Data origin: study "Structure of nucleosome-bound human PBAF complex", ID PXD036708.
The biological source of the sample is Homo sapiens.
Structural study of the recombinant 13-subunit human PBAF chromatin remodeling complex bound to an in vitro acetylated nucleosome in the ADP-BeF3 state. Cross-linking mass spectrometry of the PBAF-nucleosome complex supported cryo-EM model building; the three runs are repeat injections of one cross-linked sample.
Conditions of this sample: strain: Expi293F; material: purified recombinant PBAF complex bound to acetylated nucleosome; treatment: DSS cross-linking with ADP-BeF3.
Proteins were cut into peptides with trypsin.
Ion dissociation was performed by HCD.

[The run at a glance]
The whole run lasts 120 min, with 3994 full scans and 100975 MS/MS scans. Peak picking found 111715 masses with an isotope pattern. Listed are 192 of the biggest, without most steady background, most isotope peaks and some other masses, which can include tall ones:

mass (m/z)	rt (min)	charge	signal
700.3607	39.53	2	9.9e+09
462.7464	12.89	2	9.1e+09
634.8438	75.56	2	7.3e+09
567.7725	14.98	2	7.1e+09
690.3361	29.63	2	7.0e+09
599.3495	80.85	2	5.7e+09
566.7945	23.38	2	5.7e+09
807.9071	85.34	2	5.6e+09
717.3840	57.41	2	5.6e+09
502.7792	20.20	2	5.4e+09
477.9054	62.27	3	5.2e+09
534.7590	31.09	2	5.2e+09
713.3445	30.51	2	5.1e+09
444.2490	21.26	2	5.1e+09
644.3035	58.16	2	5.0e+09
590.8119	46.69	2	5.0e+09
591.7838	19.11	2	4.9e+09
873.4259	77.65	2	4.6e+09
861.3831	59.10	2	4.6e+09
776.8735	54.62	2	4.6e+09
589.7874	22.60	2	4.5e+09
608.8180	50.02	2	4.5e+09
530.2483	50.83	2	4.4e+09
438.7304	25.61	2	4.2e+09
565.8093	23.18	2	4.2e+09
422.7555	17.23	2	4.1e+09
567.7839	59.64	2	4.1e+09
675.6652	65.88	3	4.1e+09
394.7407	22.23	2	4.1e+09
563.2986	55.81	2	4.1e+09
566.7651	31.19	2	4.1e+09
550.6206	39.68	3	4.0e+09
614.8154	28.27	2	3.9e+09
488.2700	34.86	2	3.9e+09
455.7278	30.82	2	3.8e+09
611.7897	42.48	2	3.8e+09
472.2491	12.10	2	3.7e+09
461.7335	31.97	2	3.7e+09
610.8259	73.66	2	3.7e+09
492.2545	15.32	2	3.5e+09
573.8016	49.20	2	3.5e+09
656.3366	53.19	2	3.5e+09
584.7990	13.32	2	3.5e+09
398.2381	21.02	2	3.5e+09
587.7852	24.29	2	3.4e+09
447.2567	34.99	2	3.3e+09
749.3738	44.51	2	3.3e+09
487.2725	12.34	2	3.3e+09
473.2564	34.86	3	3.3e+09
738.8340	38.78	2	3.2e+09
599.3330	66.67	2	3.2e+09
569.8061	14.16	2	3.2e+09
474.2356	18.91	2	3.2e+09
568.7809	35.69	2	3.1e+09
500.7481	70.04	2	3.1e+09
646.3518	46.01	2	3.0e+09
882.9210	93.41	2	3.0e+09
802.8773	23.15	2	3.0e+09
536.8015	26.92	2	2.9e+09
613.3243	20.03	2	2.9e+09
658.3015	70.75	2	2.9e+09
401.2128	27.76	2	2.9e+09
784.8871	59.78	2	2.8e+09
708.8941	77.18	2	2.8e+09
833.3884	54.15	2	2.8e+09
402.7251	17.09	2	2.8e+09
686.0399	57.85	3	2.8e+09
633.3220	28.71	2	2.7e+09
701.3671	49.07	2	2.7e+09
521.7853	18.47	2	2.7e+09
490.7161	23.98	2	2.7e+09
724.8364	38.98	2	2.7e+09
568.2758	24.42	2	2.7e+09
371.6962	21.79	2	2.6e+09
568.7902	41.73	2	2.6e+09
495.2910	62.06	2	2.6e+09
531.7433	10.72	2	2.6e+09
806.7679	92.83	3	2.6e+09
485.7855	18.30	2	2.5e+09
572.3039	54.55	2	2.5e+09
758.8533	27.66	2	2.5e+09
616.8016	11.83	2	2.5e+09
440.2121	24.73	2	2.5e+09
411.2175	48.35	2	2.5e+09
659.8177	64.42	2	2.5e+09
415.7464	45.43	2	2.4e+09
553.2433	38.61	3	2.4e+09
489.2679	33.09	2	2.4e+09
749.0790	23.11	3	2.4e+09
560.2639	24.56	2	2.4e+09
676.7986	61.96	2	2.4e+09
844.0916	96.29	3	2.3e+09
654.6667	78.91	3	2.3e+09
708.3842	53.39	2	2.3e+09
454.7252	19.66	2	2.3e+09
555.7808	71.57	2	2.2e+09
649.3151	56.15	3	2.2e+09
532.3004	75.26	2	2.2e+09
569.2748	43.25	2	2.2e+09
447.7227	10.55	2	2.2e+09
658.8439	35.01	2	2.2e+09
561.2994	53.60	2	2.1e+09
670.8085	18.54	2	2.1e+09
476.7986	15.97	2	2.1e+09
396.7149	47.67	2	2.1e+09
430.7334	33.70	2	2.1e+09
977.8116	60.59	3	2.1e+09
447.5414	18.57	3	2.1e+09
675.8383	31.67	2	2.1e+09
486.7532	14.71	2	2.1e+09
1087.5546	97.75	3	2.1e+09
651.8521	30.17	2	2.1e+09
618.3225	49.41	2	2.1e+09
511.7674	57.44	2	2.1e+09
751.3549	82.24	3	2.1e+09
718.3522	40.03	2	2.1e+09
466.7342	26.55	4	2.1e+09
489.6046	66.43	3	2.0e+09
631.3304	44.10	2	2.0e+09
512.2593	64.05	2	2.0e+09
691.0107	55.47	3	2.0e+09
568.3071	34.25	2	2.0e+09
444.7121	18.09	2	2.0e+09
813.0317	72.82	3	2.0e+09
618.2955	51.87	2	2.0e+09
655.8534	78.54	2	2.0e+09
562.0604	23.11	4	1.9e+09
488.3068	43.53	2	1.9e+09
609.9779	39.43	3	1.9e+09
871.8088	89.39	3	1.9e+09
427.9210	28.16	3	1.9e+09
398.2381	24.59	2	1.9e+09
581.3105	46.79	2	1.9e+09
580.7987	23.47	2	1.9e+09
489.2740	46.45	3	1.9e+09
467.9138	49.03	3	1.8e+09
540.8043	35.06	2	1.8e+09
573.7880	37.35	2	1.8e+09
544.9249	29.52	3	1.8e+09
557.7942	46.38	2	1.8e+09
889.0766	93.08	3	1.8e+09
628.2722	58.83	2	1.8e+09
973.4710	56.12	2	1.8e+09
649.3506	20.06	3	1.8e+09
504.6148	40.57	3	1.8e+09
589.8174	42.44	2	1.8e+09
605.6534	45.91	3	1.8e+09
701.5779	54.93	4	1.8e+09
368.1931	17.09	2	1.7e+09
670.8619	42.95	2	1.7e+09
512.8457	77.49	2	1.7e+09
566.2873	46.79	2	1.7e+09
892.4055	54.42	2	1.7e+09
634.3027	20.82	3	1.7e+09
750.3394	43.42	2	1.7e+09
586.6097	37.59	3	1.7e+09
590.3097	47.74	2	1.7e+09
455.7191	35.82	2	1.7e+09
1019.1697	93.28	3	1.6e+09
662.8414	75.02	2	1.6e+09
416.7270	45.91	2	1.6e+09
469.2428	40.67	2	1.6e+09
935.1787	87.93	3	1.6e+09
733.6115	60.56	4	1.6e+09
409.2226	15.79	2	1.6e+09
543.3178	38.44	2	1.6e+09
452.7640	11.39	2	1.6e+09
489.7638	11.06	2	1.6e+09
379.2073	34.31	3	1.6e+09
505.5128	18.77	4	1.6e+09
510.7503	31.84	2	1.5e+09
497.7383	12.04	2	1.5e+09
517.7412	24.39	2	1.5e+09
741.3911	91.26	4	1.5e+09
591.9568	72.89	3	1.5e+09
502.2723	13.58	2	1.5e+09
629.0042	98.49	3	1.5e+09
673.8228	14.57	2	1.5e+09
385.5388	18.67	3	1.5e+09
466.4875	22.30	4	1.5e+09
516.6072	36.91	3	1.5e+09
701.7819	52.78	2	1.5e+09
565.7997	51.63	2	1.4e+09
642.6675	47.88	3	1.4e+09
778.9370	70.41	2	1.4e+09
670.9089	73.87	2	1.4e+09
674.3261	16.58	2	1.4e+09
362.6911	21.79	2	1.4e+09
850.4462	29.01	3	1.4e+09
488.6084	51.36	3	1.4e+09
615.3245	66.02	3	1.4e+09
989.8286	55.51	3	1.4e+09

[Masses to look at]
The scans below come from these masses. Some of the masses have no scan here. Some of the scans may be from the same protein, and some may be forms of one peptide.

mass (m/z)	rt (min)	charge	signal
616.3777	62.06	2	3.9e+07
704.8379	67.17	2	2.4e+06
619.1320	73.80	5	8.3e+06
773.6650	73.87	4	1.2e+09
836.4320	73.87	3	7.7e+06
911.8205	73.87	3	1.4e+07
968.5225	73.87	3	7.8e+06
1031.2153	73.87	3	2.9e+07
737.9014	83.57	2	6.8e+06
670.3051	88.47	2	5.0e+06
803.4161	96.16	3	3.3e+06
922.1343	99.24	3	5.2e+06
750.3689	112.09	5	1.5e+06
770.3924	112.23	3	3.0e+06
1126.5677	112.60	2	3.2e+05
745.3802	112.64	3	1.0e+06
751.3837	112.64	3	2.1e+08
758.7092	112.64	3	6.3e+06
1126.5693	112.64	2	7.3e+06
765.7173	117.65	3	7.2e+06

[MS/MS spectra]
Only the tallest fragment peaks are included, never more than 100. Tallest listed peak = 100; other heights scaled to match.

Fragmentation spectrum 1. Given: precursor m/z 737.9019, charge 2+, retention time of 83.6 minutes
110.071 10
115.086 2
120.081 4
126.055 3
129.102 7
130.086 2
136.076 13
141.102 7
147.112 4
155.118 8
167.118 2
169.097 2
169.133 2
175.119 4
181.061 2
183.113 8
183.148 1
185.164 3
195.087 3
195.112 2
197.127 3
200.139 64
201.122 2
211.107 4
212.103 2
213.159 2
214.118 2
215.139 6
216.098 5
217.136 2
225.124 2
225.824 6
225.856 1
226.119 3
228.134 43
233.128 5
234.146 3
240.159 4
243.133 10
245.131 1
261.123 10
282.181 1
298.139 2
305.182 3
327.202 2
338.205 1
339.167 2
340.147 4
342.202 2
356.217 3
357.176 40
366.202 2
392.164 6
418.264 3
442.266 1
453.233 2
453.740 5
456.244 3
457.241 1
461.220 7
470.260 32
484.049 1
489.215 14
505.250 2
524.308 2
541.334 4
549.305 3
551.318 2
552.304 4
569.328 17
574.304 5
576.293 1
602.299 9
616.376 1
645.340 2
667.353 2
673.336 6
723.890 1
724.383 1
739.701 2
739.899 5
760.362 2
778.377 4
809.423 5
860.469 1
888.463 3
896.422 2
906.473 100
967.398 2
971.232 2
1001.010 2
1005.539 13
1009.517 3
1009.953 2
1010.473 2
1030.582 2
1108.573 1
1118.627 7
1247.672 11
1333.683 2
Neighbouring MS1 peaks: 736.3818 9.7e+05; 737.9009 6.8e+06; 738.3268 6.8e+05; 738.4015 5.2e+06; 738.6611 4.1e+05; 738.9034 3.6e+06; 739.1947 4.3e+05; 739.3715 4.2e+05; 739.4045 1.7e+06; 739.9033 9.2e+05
Match: NIELVPPYMIASK (confident, 99%)
Source protein: Actin-like protein 6A (ACTL6A, O96019)
Interpreted peaks: y1+ +K 147.11 | y2+ +S 234.15 | y3+ +A 305.18 | y4+ +I 418.26 | y5+ +M 549.31 | y7+ +PY 809.42 | y8+ +P 906.47 | y8++ 453.74 | y9+ +V 1005.54 | y10+ +L 1118.63 | y11+ +E 1247.67 | b2+ +NI 228.13 | b3+ +E 357.18 | b4+ +L 470.26 | b5+ +V 569.33 | y1-H2O+ 129.10 | y1-NH3+ 130.09 | y8-H2O+ 888.46 | b2-NH3+ 211.11 | b3-H2O+ 339.17 | b3-NH3+ 340.15 | b4-NH3+ 453.23 | b5-H2O+ 551.32 | b5-NH3+ 552.30 | a2+ 200.14 | a4+ 442.27 | a5+ 541.33 | internal-PP-CO 167.12 | internal-VP-CO 169.13 | internal-LV-CO 185.16 | internal-PP 195.11 | internal-VP 197.13 | internal-LV 213.16 | internal-IE-CO 215.14 | internal-MI-CO 217.14 | internal-IE-H2O 225.12 | internal-PY-CO 233.13 | internal-IE 243.13 | internal-MI 245.13 | internal-PY 261.12 | internal-IEL-H2O 338.21 | internal-ELV 342.20 | internal-IEL 356.22 | internal-PYM 392.16 | internal-VPPY 457.24 | internal-PPYM 489.22 | internal-PYMI 505.25 | internal-PPYMI 602.30 | internal-PPYMIA 673.34 | Y immonium 136.08

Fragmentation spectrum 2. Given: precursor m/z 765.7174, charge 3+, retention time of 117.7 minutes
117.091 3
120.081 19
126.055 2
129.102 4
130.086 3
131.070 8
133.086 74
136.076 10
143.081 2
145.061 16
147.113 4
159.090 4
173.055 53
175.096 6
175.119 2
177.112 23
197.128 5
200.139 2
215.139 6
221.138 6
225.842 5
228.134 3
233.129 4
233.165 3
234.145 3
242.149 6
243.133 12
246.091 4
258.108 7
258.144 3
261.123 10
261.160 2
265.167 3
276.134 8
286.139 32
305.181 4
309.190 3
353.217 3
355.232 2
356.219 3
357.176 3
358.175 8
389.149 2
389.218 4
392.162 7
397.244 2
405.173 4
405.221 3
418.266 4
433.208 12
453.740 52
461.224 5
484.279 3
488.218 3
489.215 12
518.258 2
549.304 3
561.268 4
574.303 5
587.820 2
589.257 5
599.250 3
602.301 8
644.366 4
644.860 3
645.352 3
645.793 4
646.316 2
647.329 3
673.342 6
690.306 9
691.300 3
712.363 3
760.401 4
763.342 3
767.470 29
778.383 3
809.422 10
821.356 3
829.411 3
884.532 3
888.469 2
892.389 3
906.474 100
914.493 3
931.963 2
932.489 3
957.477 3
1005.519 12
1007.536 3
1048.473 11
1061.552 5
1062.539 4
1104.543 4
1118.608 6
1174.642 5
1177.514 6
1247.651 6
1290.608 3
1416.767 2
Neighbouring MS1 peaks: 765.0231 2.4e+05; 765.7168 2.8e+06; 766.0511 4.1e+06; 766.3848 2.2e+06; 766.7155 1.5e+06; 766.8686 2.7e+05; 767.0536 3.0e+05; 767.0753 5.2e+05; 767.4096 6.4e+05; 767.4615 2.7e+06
Relative to scan 1, the neutral mass is about 820.34 Da heavier. Recurring here: that scan's y3+, y4+, y5+, y7+, y8+, y8++, y10+ and y11+. Shifted by that mass: scan 1's b2+ to 1048.47 (b8+ here), b3+ to 1177.51 (b9+ here), b4+ to 1290.61 (b10+ here).
Match: [Carbamyl]-ELFQEMNIELVPPYMIASK (fairly confident, 90%)
Source protein: Actin-like protein 6A (ACTL6A, O96019)
Interpreted peaks: y1+ +K 147.11 | y2+ +S 234.15 | y3+ +A 305.18 | y4+ +I 418.27 | y5+ +M 549.30 | y6+ +Y 712.36 | y7+ +P 809.42 | y7++ 405.22 | y8+ +P 906.47 | y8++ 453.74 | y10+ +LV 1118.61 | y11+ +E 1247.65 | y16++ 931.96 | y17++ +F 1005.52 | b1+ +[Carbamyl]-E 173.06 | b2+ +L 286.14 | b3+ +F 433.21 | b4+ +Q 561.27 | b5+ +E 690.31 | b6+ +M 821.36 | b8+ +NI 1048.47 | b9+ +E 1177.51 | b10+ +L 1290.61 | y1-H2O+ 129.10 | y1-NH3+ 130.09 | y8-H2O+ 888.47 | a1+ 145.06 | a2+ 258.14 | internal-VP 197.13 | internal-NI-CO 200.14 | internal-IE-CO 215.14 | internal-NI 228.13 | internal-PY-CO 233.13 | internal-LF-CO 233.17 | internal-IE 243.13 | internal-MN 246.09 | internal-QE 258.11 | internal-PY 261.12 | internal-LF 261.16 | internal-FQ 276.13 | internal-IEL 356.22 | internal-NIE 357.18 | internal-PPY 358.18 | internal-QEM 389.15 | internal-LFQ 389.22 | internal-PYM 392.16 | internal-FQE 405.17 | internal-EMNI 488.22 | internal-PPYM 489.22 | internal-LFQE 518.26 | internal-PPYMI 602.30 | internal-PPYMIA 673.34 | F immonium 120.08 | Y immonium 136.08

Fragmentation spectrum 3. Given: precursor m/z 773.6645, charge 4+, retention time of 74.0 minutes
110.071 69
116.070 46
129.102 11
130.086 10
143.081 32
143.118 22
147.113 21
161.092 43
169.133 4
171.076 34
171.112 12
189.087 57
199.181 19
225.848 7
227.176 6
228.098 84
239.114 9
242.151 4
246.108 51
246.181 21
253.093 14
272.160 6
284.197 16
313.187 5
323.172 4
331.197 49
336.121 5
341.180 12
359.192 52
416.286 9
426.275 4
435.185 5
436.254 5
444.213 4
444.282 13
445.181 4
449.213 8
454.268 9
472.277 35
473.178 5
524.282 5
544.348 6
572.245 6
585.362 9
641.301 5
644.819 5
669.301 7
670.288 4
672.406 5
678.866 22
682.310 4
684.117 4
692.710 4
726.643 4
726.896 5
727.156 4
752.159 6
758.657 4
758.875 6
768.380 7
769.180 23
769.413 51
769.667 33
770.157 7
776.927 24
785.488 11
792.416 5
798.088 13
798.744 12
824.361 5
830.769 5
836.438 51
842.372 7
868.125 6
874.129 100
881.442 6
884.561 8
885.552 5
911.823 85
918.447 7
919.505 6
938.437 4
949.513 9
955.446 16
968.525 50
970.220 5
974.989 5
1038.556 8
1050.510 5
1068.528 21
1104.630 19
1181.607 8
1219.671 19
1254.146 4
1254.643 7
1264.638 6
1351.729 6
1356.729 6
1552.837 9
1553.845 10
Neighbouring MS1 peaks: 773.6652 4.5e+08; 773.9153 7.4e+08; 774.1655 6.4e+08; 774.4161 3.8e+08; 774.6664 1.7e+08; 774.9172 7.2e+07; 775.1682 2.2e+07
Match: STGLILDSGATHTTAIPVHDGYVLQQGIVK (confident, 99%)
Source protein: Actin-like protein 6A (ACTL6A, O96019)
Interpreted peaks: y1+ +K 147.11 | y2+ +V 246.18 | y4+ +GI 416.29 | y5+ +Q 544.35 | y6+ +Q 672.41 | y7+ +L 785.49 | y8+ +V 884.56 | y10+ +GY 1104.63 | y11+ +D 1219.67 | y12+ +H 1356.73 | y12++ 678.87 | y14+ +PV 1552.84 | y14++ 776.93 | y17++ +TAI 919.51 | y19++ +HT 1038.56 | y19+++ 692.71 | y23+++ 798.09 | y24++ +D 1254.15 | y24+++ 836.44 | y25+++ +L 874.13 | y26+++ +I 911.82 | y28+++ +GL 968.53 | y28++++ 726.64 | b2+ +ST 189.09 | b3+ +G 246.11 | b4+ +L 359.19 | b5+ +I 472.28 | b6+ +L 585.36 | b13+ 1254.64 | y1-H2O+ 129.10 | y1-NH3+ 130.09 | b2-H2O+ 171.08 | b3-H2O+ 228.10 | b4-H2O+ 341.18 | b5-H2O+ 454.27 | a2+ 161.09 | a4+ 331.20 | a5+ 444.28 | precursor-NH3++++ 769.41 | internal-GL-CO 143.12 | internal-GL 171.11 | internal-LI-CO 199.18 | internal-LI 227.18 | internal-TH 239.11 | internal-LQ 242.15 | internal-HD 253.09 | internal-TGL 272.16 | internal-GLI 284.20 | internal-DGY 336.12 | internal-DGYV 435.19 | internal-PVHD 449.21 | internal-HDGY 473.18 | internal-PVHDGY 669.30 | H immonium 110.07 | y28++++ isotope 726.90 | precursor-NH3++++ isotope 769.67 | y14+ isotope 1553.85

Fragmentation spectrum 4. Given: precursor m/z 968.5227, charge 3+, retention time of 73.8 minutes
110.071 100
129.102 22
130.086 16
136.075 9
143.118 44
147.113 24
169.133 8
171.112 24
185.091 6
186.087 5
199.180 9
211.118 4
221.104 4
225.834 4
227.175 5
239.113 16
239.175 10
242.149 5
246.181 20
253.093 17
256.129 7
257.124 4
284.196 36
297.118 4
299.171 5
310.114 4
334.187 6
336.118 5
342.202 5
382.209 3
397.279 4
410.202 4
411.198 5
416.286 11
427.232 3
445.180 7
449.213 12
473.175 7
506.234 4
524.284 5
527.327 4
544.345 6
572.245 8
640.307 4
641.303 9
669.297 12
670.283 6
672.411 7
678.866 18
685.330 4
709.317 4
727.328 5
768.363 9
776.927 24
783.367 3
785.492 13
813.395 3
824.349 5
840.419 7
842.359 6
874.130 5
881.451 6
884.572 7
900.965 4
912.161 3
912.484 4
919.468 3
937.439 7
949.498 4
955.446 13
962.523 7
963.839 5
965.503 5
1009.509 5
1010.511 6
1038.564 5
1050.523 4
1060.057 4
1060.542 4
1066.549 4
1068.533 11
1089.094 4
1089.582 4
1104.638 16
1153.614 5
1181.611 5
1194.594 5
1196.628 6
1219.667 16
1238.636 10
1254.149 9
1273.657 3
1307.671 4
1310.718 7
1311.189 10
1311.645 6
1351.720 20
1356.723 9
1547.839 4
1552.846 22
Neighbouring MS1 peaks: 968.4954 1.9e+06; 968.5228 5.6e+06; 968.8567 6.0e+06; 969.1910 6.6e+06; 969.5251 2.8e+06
Relative to scan 3, the neutral mass is about 188.08 Da lighter. The two peak together, so the shorter may have broken off the longer in the ion source. The peaks in common include scan 3's y11+, y12+, y12++, y14+, y14++, y19++, y24++ and y25+++. Moved by the same mass: scan 3's b4+ to 171.11 (b2+ here), b5+ to 284.20 (b3+ here), b6+ to 397.28 (b4+ here), b13+ to 1066.55 (b11+ here).
Match: GLILDSGATHTTAIPVHDGYVLQQGIVK (confident, 99%)
Source protein: Actin-like protein 6A (ACTL6A, O96019)
Interpreted peaks: y1+ +K 147.11 | y2+ +V 246.18 | y4+ +GI 416.29 | y5+ +Q 544.35 | y7+ +LQ 785.49 | y10+ +GYV 1104.64 | y11+ +D 1219.67 | y12+ +H 1356.72 | y12++ 678.87 | y14+ +PV 1552.85 | y14++ 776.93 | y19++ 1038.56 | y20++ +T 1089.09 | y23++ +SGA 1196.63 | y24++ +D 1254.15 | y25+++ +L 874.13 | b2+ +GL 171.11 | b3+ +I 284.20 | b4+ +L 397.28 | b10+ 965.50 | b11+ +T 1066.55 | b13+ +TA 1238.64 | b14+ +I 1351.72 | b16+ +PV 1547.84 | b20++ 1010.51 | y1-H2O+ 129.10 | y1-NH3+ 130.09 | a2+ 143.12 | precursor-H2O+++ 962.52 | internal-QG 186.09 | internal-LI-CO 199.18 | internal-TH-CO 211.12 | internal-TH-H2O 221.10 | internal-LI 227.18 | internal-TH 239.11 | internal-LQ 242.15 | internal-HD 253.09 | internal-QQ 257.12 | internal-QGI 299.17 | internal-HDG 310.11 | internal-PVH 334.19 | internal-DGY 336.12 | internal-ILD 342.20 | internal-ATHT 411.20 | internal-LQQG 427.23 | internal-PVHD 449.21 | internal-HDGY 473.18 | internal-PVHDG 506.23 | internal-PVHDGY 669.30 | H immonium 110.07 | Y immonium 136.08

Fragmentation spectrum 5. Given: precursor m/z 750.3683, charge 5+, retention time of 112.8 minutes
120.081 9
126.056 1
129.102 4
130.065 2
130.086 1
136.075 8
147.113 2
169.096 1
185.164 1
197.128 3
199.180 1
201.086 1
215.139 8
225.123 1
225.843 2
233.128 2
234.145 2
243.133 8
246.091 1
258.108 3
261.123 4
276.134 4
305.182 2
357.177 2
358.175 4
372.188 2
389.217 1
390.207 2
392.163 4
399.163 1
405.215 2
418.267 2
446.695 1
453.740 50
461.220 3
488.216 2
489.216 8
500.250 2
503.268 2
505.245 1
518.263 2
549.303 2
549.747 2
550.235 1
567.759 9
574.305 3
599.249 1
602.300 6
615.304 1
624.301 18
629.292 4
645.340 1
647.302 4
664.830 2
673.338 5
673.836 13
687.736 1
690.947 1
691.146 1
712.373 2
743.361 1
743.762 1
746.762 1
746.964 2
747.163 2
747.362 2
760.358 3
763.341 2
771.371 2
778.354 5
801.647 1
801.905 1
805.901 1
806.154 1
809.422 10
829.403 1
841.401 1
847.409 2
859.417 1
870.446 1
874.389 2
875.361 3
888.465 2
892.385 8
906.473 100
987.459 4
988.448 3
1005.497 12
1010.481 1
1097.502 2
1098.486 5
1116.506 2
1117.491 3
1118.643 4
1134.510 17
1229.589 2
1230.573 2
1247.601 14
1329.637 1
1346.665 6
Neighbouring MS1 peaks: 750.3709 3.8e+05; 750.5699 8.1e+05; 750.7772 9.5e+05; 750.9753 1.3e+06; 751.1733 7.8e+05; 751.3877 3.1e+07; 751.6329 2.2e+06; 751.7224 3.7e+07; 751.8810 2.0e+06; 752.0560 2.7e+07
Match: SPLAGDFITM[Oxidation]QC[Carbamidomethyl]RELFQEMNIELVPPYMIASK via the M+3 peak (leaning, 65%) / SPLAGDFITMQC[Carbamidomethyl]RELFQEM[Oxidation]NIELVPPYMIASK via the M+3 peak (doubtful, 15%)
Source protein: Actin-like protein 6A (ACTL6A, O96019)
Interpreted peaks (best match): y1+ +K 147.11 | y2+ +S 234.15 | y3+ +A 305.18 | y4+ +I 418.27 | y5+ +M 549.30 | y6+ +Y 712.37 | y7+ +P 809.42 | y7++ 405.22 | y8+ +P 906.47 | y8++ 453.74 | y9++ +V 503.27 | y10+ +L 1118.64 | y17++ 1005.50 | y1-H2O+ 129.10 | y1-NH3+ 130.09 | y8-H2O+ 888.47 | b15-H2O++ 859.42 | internal-VP 197.13 | internal-IT 215.14 | internal-EL-H2O 225.12 | internal-PY-CO 233.13 | internal-EL 243.13 | internal-MN 246.09 | internal-QE 258.11 | internal-PY 261.12 | internal-FQ 276.13 | internal-NIE 357.18 | internal-PPY 358.18 | internal-LFQ 389.22 | internal-PYM 392.16 | internal-EMNI 488.22 | internal-PPYM 489.22 | internal-PYMI 505.25 | internal-ELFQ 518.26 | internal-PPYMI 602.30 | internal-PPYMIA 673.34 | F immonium 120.08 | Y immonium 136.08

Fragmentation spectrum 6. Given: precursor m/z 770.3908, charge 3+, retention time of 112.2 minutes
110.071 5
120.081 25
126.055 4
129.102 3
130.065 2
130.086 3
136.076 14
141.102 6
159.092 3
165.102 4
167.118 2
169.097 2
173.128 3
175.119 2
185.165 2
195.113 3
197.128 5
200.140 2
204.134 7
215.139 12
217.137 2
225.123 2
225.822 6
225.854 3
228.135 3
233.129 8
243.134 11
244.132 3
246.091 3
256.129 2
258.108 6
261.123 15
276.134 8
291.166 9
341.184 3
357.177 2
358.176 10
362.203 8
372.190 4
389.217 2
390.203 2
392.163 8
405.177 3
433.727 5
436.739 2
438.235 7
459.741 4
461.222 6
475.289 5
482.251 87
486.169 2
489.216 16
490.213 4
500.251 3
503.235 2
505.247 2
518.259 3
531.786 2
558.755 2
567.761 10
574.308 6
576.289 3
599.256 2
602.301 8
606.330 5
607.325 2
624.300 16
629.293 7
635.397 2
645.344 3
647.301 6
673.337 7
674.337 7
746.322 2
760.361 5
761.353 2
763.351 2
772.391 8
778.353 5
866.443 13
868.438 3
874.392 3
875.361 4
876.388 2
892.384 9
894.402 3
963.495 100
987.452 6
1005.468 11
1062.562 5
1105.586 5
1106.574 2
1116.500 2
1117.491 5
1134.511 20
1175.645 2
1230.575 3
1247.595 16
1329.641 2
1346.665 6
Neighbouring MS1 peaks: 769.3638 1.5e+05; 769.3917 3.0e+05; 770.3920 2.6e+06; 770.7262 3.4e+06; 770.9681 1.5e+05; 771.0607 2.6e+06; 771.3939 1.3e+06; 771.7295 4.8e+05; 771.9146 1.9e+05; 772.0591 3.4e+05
Match: no reliable match

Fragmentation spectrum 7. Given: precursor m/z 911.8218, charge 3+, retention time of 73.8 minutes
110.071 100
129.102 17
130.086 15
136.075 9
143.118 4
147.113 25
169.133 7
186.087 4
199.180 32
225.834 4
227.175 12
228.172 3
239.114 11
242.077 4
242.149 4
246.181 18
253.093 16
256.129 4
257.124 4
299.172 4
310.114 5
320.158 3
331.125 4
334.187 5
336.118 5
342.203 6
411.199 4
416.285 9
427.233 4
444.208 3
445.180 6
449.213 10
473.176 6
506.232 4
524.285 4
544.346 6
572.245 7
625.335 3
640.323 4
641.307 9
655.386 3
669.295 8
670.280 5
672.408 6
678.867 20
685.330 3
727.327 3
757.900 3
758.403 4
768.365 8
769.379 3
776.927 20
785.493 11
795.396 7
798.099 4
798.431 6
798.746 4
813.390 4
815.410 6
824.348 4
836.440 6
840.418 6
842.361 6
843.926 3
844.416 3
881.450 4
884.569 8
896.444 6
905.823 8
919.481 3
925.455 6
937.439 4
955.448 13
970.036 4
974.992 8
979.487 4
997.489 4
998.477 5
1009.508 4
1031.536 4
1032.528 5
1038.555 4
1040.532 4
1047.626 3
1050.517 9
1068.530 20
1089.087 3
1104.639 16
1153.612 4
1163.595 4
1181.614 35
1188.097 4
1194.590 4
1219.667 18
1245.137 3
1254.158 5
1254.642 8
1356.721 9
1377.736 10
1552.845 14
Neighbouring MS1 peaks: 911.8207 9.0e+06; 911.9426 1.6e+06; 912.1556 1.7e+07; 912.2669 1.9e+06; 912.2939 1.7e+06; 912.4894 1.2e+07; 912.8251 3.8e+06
Against scan 4, this peptide measures about 170.10 Da lighter. The two peak together, so the shorter may have broken off the longer in the ion source. Shared peaks include scan 4's y11+, y12+, y12++, y14+, y14++, y19++, y20++ and y24++. Shifted by that mass: that scan's b4+ to 227.18 (b2+ here), b10+ to 795.40 (b8+ here), b11+ to 896.44 (b9+ here), b13+ to 1068.53 (b11+ here), b14+ to 1181.61 (b12+ here).
Match: ILDSGATHTTAIPVHDGYVLQQGIVK (confident, 99%)
Source protein: Actin-like protein 6A (ACTL6A, O96019)
Interpreted peaks: y1+ +K 147.11 | y2+ +V 246.18 | y4+ +GI 416.29 | y5+ +Q 544.35 | y6+ +Q 672.41 | y7+ +L 785.49 | y9+ +YV 1047.63 | y10+ +G 1104.64 | y11+ +D 1219.67 | y12+ +H 1356.72 | y12++ 678.87 | y14+ +PV 1552.85 | y14++ 776.93 | y18++ 970.04 | y19++ +H 1038.56 | y20++ +T 1089.09 | y24++ 1254.16 | b2+ +IL 227.18 | b3+ +D 342.20 | b8+ 795.40 | b9+ +T 896.44 | b10+ +T 997.49 | b11+ +A 1068.53 | b12+ +I 1181.61 | b14+ +PV 1377.74 | b15++ +H 757.90 | b16++ +D 815.41 | b17++ +G 843.93 | b18++ +Y 925.46 | b19++ +V 974.99 | b20++ +L 1031.54 | b23++ +QQG 1188.10 | y1-H2O+ 129.10 | y1-NH3+ 130.09 | y2-H2O+ 228.17 | y24-H2O++ 1245.14 | b7-H2O+ 640.32 | b10-H2O+ 979.49 | b11-H2O+ 1050.52 | b12-H2O+ 1163.60 | a2+ 199.18 | a11+ 1040.53 | a12+ 1153.61 | precursor-H2O+++ 905.82 | internal-QG 186.09 | internal-TH 239.11 | internal-LQ 242.15 | internal-HD 253.09 | internal-QQ 257.12 | internal-QGI 299.17 | internal-HDG 310.11 | internal-GYV 320.16 | internal-DSGA 331.13 | internal-PVH 334.19 | internal-DGY 336.12 | internal-ATHT 411.20 | internal-LQQG 427.23 | internal-PVHD 449.21 | internal-HDGY 473.18 | internal-PVHDG 506.23 | internal-PVHDGY 669.30 | H immonium 110.07 | Y immonium 136.08 | b15++ isotope 758.40

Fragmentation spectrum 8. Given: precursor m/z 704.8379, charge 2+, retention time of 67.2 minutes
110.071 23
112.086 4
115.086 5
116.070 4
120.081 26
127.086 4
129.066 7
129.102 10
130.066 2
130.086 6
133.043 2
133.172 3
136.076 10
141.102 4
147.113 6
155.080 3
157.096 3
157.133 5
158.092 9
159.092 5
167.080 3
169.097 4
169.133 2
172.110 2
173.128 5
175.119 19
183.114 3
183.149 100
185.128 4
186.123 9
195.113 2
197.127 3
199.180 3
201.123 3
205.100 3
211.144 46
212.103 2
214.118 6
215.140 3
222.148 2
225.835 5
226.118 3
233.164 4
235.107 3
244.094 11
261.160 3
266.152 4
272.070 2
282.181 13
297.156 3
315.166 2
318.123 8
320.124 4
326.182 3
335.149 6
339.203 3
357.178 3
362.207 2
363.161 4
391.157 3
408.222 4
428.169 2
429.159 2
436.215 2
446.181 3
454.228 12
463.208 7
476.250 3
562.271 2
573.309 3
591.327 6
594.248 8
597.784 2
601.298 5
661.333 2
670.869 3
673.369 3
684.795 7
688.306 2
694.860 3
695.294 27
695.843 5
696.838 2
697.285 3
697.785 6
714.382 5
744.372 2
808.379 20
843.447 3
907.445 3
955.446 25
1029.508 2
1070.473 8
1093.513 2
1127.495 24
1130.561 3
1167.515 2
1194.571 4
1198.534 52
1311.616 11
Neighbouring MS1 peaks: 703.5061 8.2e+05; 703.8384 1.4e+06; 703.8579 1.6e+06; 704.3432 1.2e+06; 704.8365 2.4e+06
Match: PLAGDFITMQC[Carbamidomethyl]R (confident, 99%)
Source protein: Actin-like protein 6A (ACTL6A, O96019)
Interpreted peaks: y1+ +R 175.12 | y2+ +C[Carbamidomethyl] 335.15 | y3+ +Q 463.21 | y4+ +M 594.25 | y5+ +T 695.29 | y6+ +I 808.38 | y7+ +F 955.45 | y8+ +D 1070.47 | y9+ +G 1127.50 | y10+ +A 1198.53 | y11+ +L 1311.62 | b2+ +PL 211.14 | b3+ +A 282.18 | b4+ +G 339.20 | b5+ +D 454.23 | b6+ +F 601.30 | b7+ +I 714.38 | y1-NH3+ 158.09 | y2-NH3+ 318.12 | y3-NH3+ 446.18 | b5-H2O+ 436.22 | a2+ 183.15 | internal-AG 129.07 | internal-LA-CO 157.13 | internal-LA 185.13 | internal-IT-H2O 197.13 | internal-IT 215.14 | internal-FI-CO 233.16 | internal-AGD 244.09 | internal-FI 261.16 | internal-GDF 320.12 | internal-LAGD 357.18 | internal-FIT 362.21 | internal-AGDF 391.16 | R-NH3 immonium 112.09 | F immonium 120.08 | C(cam) immonium 133.04

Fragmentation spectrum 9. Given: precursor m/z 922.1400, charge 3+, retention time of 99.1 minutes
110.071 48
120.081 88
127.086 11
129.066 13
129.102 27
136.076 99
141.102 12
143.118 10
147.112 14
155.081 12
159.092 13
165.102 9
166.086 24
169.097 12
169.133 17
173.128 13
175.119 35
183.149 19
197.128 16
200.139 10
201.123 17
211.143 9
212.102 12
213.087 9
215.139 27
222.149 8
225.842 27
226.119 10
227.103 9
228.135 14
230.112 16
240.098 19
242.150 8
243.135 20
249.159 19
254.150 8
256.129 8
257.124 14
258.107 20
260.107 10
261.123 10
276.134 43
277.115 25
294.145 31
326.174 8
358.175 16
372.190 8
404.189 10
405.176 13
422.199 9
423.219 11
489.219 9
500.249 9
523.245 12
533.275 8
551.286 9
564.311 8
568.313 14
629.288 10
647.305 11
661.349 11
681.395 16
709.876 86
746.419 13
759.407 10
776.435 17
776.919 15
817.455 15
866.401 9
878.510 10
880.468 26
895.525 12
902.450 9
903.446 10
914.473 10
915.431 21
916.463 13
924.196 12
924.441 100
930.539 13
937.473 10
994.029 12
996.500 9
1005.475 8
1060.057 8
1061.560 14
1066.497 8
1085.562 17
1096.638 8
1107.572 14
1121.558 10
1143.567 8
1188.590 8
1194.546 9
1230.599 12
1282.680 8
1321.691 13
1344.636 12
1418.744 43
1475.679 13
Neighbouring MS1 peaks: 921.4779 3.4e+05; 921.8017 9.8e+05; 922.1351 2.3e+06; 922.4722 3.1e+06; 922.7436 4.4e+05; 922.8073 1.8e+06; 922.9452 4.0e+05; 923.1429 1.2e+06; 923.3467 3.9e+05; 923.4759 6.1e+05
Match: ELFQEMNIELVPPYMIASK[Carbamidomethyl]EAVR (tentative, 60%) / ELFQEMNIELVPPYMIASKE[Carbamidomethyl]AVR (doubtful, 10%)
Source protein: Actin-like protein 6A (ACTL6A, O96019), if the peptide is right
Interpreted peaks (best match): y1+ +R 175.12 | y6+ 746.42 | y7+ +A 817.46 | y8+ +I 930.54 | y9+ +M 1061.56 | y11+ +PY 1321.69 | y11++ 661.35 | y12+ +P 1418.74 | y12++ 709.88 | y13++ +V 759.41 | y15++ +EL 880.47 | y17++ +NI 994.03 | b2+ +EL 243.14 | b5+ +FQE 647.31 | b8+ +MNI 1005.48 | b3-H2O+ 372.19 | b4-H2O+ 500.25 | b5-H2O+ 629.29 | a2+ 215.14 | precursor-NH3+++ 916.46 | internal-PPY 358.18 | internal-FQE 405.18 | internal-PPYM 489.22 | F immonium 120.08 | Y immonium 136.08

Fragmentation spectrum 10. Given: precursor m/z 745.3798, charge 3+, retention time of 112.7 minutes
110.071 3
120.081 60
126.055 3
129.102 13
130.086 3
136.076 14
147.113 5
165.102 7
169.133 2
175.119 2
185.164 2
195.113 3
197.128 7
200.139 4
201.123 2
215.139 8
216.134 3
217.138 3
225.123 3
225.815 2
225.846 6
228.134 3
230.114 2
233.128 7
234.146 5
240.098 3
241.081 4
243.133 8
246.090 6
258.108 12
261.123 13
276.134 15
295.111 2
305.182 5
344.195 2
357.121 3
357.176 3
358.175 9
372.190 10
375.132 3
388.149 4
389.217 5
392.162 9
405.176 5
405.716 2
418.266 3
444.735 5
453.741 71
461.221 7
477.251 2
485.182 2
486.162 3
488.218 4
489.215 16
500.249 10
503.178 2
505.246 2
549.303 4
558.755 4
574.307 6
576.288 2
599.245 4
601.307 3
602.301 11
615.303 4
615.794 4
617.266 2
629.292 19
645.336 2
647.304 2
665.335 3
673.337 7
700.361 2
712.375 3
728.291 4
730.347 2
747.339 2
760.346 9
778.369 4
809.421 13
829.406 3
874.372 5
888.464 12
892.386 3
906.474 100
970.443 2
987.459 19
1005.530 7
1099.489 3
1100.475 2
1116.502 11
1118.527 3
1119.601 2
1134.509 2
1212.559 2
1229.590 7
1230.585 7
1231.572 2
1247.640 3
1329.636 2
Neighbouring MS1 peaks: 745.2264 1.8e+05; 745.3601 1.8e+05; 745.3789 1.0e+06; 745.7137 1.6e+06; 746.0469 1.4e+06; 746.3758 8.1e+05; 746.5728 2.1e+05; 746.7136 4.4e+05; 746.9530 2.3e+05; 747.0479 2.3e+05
Match: no peptide assigned

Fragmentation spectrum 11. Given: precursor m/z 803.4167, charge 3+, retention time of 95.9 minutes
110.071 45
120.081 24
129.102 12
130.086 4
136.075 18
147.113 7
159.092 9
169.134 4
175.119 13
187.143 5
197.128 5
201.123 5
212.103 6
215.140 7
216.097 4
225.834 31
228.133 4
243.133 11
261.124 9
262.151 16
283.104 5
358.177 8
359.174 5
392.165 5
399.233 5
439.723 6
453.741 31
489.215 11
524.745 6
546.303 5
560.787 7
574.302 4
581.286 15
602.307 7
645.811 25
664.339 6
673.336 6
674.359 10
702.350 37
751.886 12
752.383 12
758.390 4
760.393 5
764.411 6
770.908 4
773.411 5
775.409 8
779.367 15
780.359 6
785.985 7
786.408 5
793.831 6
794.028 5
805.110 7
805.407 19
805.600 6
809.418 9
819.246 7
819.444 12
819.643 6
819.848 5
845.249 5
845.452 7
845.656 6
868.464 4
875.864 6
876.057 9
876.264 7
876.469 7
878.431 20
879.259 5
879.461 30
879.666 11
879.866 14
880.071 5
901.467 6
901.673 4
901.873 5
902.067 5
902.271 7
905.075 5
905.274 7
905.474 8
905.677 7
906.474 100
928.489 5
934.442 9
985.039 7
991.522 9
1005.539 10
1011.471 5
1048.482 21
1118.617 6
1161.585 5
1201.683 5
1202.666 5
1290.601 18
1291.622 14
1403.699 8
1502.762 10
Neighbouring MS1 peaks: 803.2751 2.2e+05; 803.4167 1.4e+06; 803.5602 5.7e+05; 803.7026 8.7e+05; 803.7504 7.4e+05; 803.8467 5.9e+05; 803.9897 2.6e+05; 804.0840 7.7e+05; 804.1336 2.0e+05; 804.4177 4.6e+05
Against scan 1, this peptide measures about 933.44 Da heavier. Shared peaks include scan 1's y1+, y7+, y8+, y8++, y9+ and y10+. Shifted by that mass: scan 1's b3+ to 1290.60 (b10+ here), b4+ to 1403.70 (b11+ here), b5+ to 1502.76 (b12+ here).
Match: RELFQEMNIELVPPYMIASK (confident, 98%)
Source protein: Actin-like protein 6A (ACTL6A, O96019)
Interpreted peaks: y1+ +K 147.11 | y7+ 809.42 | y8+ +P 906.47 | y8++ 453.74 | y9+ +V 1005.54 | y10+ +L 1118.62 | b3+ +REL 399.23 | b4+ +F 546.30 | b5+ +Q 674.36 | b7+ +EM 934.44 | b8+ +N 1048.48 | b8++ 524.75 | b9++ +I 581.29 | b10+ +E 1290.60 | b10++ 645.81 | b11+ +L 1403.70 | b11++ 702.35 | b12+ +V 1502.76 | b12++ 751.89 | y1-H2O+ 129.10 | y1-NH3+ 130.09 | y4-NH3++ 201.12 | internal-PPY 358.18 | internal-MNI 359.17 | internal-PYM 392.17 | internal-PPYM 489.22 | internal-PPYMIA 673.34 | F immonium 120.08 | Y immonium 136.08 | b12++ isotope 752.38

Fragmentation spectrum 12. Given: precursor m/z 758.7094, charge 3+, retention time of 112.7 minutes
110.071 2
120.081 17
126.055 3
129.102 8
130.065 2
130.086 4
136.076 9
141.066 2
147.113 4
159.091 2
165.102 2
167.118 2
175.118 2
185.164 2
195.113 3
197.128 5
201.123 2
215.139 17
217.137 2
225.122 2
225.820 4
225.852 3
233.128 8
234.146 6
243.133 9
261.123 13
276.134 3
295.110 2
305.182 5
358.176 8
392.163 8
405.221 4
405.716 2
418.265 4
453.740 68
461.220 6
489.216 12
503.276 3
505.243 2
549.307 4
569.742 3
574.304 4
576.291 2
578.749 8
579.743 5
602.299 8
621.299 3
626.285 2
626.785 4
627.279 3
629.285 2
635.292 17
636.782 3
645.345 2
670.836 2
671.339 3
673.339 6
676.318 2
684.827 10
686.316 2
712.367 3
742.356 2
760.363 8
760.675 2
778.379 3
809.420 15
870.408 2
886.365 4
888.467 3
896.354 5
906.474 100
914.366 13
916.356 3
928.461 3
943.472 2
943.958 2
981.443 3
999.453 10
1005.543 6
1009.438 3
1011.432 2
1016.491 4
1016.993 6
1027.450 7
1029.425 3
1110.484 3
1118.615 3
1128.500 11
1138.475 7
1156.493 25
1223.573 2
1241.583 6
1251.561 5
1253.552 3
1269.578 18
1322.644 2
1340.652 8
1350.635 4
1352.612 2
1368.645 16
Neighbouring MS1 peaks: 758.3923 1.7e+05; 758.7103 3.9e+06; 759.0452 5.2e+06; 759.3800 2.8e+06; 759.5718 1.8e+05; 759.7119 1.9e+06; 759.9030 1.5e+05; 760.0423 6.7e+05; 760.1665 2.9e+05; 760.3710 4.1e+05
Relative to scan 2, this peptide measures about 21.02 Da lighter. The peaks in common include that scan's y2+, y3+, y4+, y5+, y6+, y7+, y8+ and y8++. Shifted by that mass: scan 2's b8+ to 1027.45, b9+ to 1156.49, b10+ to 1269.58.
Match: ELFQEMNIELVPPYMIASK, carrying a sodium ion in place of a proton (+21.982 Da) at an undetermined site (fairly confident, 90%)
Source protein: Actin-like protein 6A (ACTL6A, O96019)
Interpreted peaks: y1+ +K 147.11 | y2+ +S 234.15 | y3+ +A 305.18 | y4+ +I 418.27 | y5+ +M 549.31 | y6+ +Y 712.37 | y7+ +P 809.42 | y8+ +P 906.47 | y8++ 453.74 | y9+ +V 1005.54 | y9++ 503.28 | y17++ 1016.49 | b2+ +EL 243.13 | b7+ 914.37 | b8+ +I 1027.45 | b9+ +E 1156.49 | b10+ +L 1269.58 | b11+ +V 1368.65 | y1-H2O+ 129.10 | y1-NH3+ 130.09 | y4-NH3++ 201.12 | y8-H2O+ 888.47 | b2-H2O+ 225.12 | b7-H2O+ 896.35 | b8-H2O+ 1009.44 | b9-H2O+ 1138.48 | b10-H2O+ 1251.56 | b11-H2O+ 1350.64 | a2+ 215.14 | a8+ 999.45 | a9+ 1128.50 | a10+ 1241.58 | a11+ 1340.65 | internal-PP-CO 167.12 | internal-PP 195.11 | internal-VP 197.13 | internal-PY-CO 233.13 | internal-PY 261.12 | internal-FQ 276.13 | internal-YM 295.11 | internal-PPY 358.18 | internal-PYM 392.16 | internal-PPYM 489.22 | internal-PYMI 505.24 | internal-PPYMI 602.30 | internal-PPYMIA 673.34 | F immonium 120.08 | Y immonium 136.08 | y17++ isotope 1016.99

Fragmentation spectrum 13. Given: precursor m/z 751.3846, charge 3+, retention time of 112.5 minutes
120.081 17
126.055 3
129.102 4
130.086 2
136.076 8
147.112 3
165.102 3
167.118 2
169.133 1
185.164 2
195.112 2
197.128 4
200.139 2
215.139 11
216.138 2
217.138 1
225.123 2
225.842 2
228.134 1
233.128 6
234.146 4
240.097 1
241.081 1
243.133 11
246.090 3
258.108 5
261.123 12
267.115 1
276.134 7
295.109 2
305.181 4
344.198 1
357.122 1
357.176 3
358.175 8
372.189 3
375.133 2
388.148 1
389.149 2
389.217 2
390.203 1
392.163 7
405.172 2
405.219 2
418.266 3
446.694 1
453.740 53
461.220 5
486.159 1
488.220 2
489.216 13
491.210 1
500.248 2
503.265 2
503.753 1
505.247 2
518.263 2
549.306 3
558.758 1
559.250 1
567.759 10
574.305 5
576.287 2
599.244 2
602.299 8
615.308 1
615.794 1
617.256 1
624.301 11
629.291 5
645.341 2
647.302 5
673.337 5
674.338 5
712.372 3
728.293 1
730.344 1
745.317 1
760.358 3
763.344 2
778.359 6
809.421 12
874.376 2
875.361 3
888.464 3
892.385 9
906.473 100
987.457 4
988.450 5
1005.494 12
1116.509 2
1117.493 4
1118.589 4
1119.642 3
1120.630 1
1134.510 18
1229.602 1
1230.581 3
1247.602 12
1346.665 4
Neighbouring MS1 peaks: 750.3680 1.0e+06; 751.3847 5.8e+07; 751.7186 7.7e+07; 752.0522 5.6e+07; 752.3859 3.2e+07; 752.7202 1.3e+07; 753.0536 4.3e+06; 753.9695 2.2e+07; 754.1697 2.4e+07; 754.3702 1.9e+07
Against scan 12, this peptide measures about 21.97 Da lighter. Shared peaks include that scan's y2+, y3+, y4+, y5+, y6+, y7+, y8+ and y8++. Shifted by that mass: scan 12's b7+ to 892.39, b9+ to 1134.51, b10+ to 1247.60, b11+ to 1346.67.
Match: ELFQEMNIELVPPYMIASK (confident, 99%)
Source protein: Actin-like protein 6A (ACTL6A, O96019)
Interpreted peaks: y1+ +K 147.11 | y2+ +S 234.15 | y3+ +A 305.18 | y4+ +I 418.27 | y5+ +M 549.31 | y6+ +Y 712.37 | y7+ +P 809.42 | y7++ 405.22 | y8+ +P 906.47 | y8++ 453.74 | b2+ +EL 243.13 | b3+ +F 390.20 | b4+ +Q 518.26 | b5+ +E 647.30 | b7+ +MN 892.39 | b9+ +IE 1134.51 | b10+ +L 1247.60 | b11+ +V 1346.67 | y1-H2O+ 129.10 | y1-NH3+ 130.09 | y8-H2O+ 888.46 | b2-H2O+ 225.12 | b3-H2O+ 372.19 | b4-H2O+ 500.25 | b5-H2O+ 629.29 | b7-H2O+ 874.38 | b7-NH3+ 875.36 | b8-H2O+ 987.46 | b8-NH3+ 988.45 | b9-H2O+ 1116.51 | b9-NH3+ 1117.49 | a2+ 215.14 | internal-PP-CO 167.12 | internal-VP-CO 169.13 | internal-PP 195.11 | internal-VP 197.13 | internal-NI-CO 200.14 | internal-NI 228.13 | internal-PY-CO 233.13 | internal-QE-H2O 240.10 | internal-MN 246.09 | internal-QE 258.11 | internal-PY 261.12 | internal-YM-CO 267.12 | internal-FQ 276.13 | internal-YM 295.11 | internal-EMN-H2O 357.12 | internal-NIE 357.18 | internal-PPY 358.18 | internal-EMN 375.13 | internal-QEM 389.15 | internal-LFQ 389.22 | internal-PYM 392.16 | internal-EMNI 488.22 | internal-PPYM 489.22 | internal-PYMI 505.25 | internal-PYMIA 576.29 | internal-PPYMI 602.30 | internal-PPYMIA 673.34 | F immonium 120.08 | Y immonium 136.08

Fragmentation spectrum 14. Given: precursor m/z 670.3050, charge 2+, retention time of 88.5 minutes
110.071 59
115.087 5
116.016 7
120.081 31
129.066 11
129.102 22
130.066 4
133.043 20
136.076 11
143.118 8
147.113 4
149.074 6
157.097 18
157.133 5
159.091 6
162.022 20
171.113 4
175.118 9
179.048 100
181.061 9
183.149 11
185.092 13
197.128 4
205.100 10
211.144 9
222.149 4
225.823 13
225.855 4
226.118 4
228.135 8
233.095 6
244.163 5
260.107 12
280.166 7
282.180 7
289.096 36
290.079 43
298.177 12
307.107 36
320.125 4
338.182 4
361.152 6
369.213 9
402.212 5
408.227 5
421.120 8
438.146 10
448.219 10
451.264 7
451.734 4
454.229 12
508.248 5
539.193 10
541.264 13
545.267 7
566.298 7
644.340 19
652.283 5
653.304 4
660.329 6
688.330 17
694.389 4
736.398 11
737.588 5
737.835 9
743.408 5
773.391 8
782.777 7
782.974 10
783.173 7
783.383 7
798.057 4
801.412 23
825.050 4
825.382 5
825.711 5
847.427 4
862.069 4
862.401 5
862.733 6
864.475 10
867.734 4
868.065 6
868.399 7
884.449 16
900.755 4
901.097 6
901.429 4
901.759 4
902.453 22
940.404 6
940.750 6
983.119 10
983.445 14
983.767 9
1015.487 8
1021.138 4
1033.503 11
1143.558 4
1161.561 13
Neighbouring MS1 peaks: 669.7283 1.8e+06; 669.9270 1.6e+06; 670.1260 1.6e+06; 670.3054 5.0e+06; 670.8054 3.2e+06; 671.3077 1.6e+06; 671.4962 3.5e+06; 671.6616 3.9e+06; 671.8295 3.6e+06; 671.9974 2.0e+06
Match: SPLAGDFITMQC[Carbamidomethyl] (confident, 99%)
Source protein: Actin-like protein 6A (ACTL6A, O96019)
Interpreted peaks: y1+ +C[Carbamidomethyl] 179.05 | y2+ +Q 307.11 | y3+ +M 438.15 | y4+ +T 539.19 | y5+ +I 652.28 | b2+ +SP 185.09 | b3+ +L 298.18 | b4+ +A 369.21 | b6+ +GD 541.26 | b7+ +F 688.33 | b8+ +I 801.41 | b9+ +T 902.45 | b10+ +M 1033.50 | b11+ +Q 1161.56 | y2-H2O+ 289.10 | y2-NH3+ 290.08 | y3-NH3+ 421.12 | b3-H2O+ 280.17 | b5-H2O+ 408.23 | b9-H2O+ 884.45 | b10-H2O+ 1015.49 | b11-H2O+ 1143.56 | a2+ 157.10 | internal-AG 129.07 | internal-PL-CO 183.15 | internal-TM-CO 205.10 | internal-PL 211.14 | internal-TM 233.10 | internal-MQ 260.11 | internal-PLA 282.18 | internal-GDF 320.13 | internal-TMQ 361.15 | internal-PLAGD 454.23 | F immonium 120.08 | C(cam) immonium 133.04

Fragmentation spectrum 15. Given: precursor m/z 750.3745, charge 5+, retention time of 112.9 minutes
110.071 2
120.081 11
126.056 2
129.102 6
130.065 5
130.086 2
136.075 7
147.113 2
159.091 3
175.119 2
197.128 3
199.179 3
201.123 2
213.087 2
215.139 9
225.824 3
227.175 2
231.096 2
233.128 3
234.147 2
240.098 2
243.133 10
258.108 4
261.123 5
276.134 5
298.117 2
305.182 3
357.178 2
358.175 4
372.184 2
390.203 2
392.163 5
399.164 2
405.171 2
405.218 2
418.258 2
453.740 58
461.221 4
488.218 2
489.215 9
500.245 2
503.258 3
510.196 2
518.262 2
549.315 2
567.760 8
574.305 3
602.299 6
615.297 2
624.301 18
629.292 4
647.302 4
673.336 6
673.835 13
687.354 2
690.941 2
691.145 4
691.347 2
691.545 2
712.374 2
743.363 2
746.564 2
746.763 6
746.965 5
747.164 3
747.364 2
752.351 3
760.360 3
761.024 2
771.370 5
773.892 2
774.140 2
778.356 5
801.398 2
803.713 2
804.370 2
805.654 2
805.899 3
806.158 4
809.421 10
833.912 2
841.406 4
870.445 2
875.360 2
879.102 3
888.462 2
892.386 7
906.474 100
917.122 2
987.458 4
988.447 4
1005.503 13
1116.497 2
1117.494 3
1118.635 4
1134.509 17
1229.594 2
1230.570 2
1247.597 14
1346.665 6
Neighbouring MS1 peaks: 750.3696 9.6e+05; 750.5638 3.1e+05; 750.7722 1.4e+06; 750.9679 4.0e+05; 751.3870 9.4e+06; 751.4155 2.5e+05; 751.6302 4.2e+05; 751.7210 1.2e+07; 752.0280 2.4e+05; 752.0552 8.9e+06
Match: SPLAGDFITM[Oxidation]QC[Carbamidomethyl]RELFQEMNIELVPPYMIASK via the M+3 peak (leaning, 75%) / SPLAGDFITMQC[Carbamidomethyl]RELFQEM[Oxidation]NIELVPPYMIASK via the M+3 peak (doubtful, 10%)
Source protein: Actin-like protein 6A (ACTL6A, O96019)
Interpreted peaks (best match): y1+ +K 147.11 | y2+ +S 234.15 | y3+ +A 305.18 | y4+ +I 418.26 | y5+ +M 549.32 | y6+ +Y 712.37 | y7+ +P 809.42 | y7++ 405.22 | y8+ +P 906.47 | y8++ 453.74 | y10+ +LV 1118.64 | y17++ 1005.50 | y1-H2O+ 129.10 | y1-NH3+ 130.09 | y4-NH3++ 201.12 | y8-H2O+ 888.46 | internal-VP 197.13 | internal-IT 215.14 | internal-PY-CO 233.13 | internal-QE-H2O 240.10 | internal-EL 243.13 | internal-QE 258.11 | internal-PY 261.12 | internal-FQ 276.13 | internal-NIE 357.18 | internal-PPY 358.18 | internal-ELF 390.20 | internal-PYM 392.16 | internal-EMNI 488.22 | internal-PPYM 489.22 | internal-ELFQ 518.26 | internal-PPYMI 602.30 | internal-PPYMIA 673.34 | F immonium 120.08 | Y immonium 136.08

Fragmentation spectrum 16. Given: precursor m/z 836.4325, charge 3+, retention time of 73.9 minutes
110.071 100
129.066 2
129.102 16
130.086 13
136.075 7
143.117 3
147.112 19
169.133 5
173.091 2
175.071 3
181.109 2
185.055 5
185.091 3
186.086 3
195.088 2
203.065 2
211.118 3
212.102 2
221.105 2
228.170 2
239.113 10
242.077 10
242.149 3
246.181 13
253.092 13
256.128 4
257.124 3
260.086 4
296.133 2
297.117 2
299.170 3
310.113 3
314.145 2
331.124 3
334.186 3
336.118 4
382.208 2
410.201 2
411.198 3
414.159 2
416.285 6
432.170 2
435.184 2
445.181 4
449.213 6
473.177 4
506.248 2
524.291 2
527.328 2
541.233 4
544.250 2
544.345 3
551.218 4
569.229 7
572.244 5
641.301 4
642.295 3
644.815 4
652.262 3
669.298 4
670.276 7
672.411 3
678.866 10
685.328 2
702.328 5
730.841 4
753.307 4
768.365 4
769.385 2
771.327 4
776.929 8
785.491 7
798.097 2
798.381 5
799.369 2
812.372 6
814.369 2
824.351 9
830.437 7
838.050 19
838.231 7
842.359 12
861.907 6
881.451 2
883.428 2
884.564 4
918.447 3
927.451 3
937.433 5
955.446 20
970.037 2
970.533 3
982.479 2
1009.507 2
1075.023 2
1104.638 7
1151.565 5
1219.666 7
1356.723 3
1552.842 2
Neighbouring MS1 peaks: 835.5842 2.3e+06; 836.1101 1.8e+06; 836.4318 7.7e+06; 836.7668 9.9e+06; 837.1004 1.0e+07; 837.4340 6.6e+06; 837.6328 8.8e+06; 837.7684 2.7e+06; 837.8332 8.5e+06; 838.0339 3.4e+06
Against scan 7, this peptide measures about 226.17 Da lighter. The two peak together, so the shorter may have broken off the longer in the ion source. Recurring here: scan 7's y7+, y10+, y11+, y12+, y12++, y14+, y14++ and y18++. Shifted by that mass: that scan's b8+ to 569.23 (b6+ here), b9+ to 670.28 (b7+ here), b10+ to 771.33 (b8+ here), b11+ to 842.36 (b9+ here), b12+ to 955.45 (b10+ here).
Match: DSGATHTTAIPVHDGYVLQQGIVK (confident, 99%)
Source protein: Actin-like protein 6A (ACTL6A, O96019) (or a close relative)
Interpreted peaks: y1+ +K 147.11 | y2+ +V 246.18 | y4+ +GI 416.29 | y5+ +Q 544.35 | y7+ +LQ 785.49 | y10+ +GYV 1104.64 | y11+ +D 1219.67 | y12+ +H 1356.72 | y12++ 678.87 | y14+ +PV 1552.84 | y14++ 776.93 | y18++ 970.04 | b2+ +DS 203.07 | b3+ +G 260.09 | b4+ +A 331.12 | b5+ +T 432.17 | b6+ +H 569.23 | b7+ +T 670.28 | b8+ +T 771.33 | b9+ +A 842.36 | b10+ +I 955.45 | b12+ +PV 1151.57 | b13++ +H 644.82 | b14++ +D 702.33 | b15++ +G 730.84 | b16++ +Y 812.37 | b17++ +V 861.91 | b18++ +L 918.45 | b19++ +Q 982.48 | b21++ +QG 1075.02 | y1-H2O+ 129.10 | y1-NH3+ 130.09 | y2-H2O+ 228.17 | b2-H2O+ 185.06 | b3-H2O+ 242.08 | b5-H2O+ 414.16 | b6-H2O+ 551.22 | b7-H2O+ 652.26 | b8-H2O+ 753.31 | b9-H2O+ 824.35 | b10-H2O+ 937.43 | a2+ 175.07 | a6+ 541.23 | a9+ 814.37 | a10+ 927.45 | precursor-H2O+++ 830.44 | internal-GA 129.07 | internal-AT 173.09 | internal-QG 186.09 | internal-TH-CO 211.12 | internal-TH-H2O 221.11 | internal-TH 239.11 | internal-LQ 242.15 | internal-HD 253.09 | internal-QQ 257.12 | internal-QGI 299.17 | internal-HDG 310.11 | internal-QQG 314.15 | internal-PVH 334.19 | internal-DGY 336.12 | internal-ATHT 411.20 | internal-DGYV 435.18 | internal-PVHD 449.21 | internal-HDGY 473.18 | internal-PVHDGY 669.30 | H immonium 110.07 | Y immonium 136.08 | y18++ isotope 970.53

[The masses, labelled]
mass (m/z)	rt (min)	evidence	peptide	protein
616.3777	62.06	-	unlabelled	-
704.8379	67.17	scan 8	PLAGDFITMQC[Carbamidomethyl]R	ACTL6A
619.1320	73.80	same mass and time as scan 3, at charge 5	STGLILDSGATHTTAIPVHDGYVLQQGIVK	ACTL6A
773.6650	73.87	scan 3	STGLILDSGATHTTAIPVHDGYVLQQGIVK	ACTL6A
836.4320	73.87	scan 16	DSGATHTTAIPVHDGYVLQQGIVK	ACTL6A (or a close relative)
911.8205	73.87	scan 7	ILDSGATHTTAIPVHDGYVLQQGIVK	ACTL6A
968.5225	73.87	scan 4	GLILDSGATHTTAIPVHDGYVLQQGIVK	ACTL6A
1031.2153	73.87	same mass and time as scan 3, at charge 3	STGLILDSGATHTTAIPVHDGYVLQQGIVK	ACTL6A
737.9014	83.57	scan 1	NIELVPPYMIASK	ACTL6A
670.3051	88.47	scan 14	SPLAGDFITMQC[Carbamidomethyl]	ACTL6A
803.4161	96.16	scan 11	RELFQEMNIELVPPYMIASK	ACTL6A
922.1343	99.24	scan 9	ELFQEMNIELVPPYMIASK[Carbamidomethyl]EAVR (uncertain)	ACTL6A, if the peptide is right
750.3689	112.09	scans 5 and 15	SPLAGDFITM[Oxidation]QC[Carbamidomethyl]RELFQEMNIELVPPYMIASK via the M+3 peak (site uncertain)	ACTL6A
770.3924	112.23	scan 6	unlabelled	-
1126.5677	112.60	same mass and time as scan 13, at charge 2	ELFQEMNIELVPPYMIASK	ACTL6A
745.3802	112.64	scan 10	unlabelled	-
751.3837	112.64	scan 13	ELFQEMNIELVPPYMIASK	ACTL6A
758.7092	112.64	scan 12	ELFQEMNIELVPPYMIASK with a sodium ion in place of a proton (+21.982 Da); the site is not settled	ACTL6A
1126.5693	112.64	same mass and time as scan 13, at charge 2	ELFQEMNIELVPPYMIASK	ACTL6A
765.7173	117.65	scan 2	[Carbamyl]-ELFQEMNIELVPPYMIASK	ACTL6A

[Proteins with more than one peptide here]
- Scans 1, 2, 3, 4, 5, 7, 8, 11, 12, 13, 14, 15 and 16: 10 peptides of Actin-like protein 6A (ACTL6A, O96019). These scans cover residues 165-226 of its 429 residues. 1 of the peptides could also come from a close relative. Scan 9 may belong here too.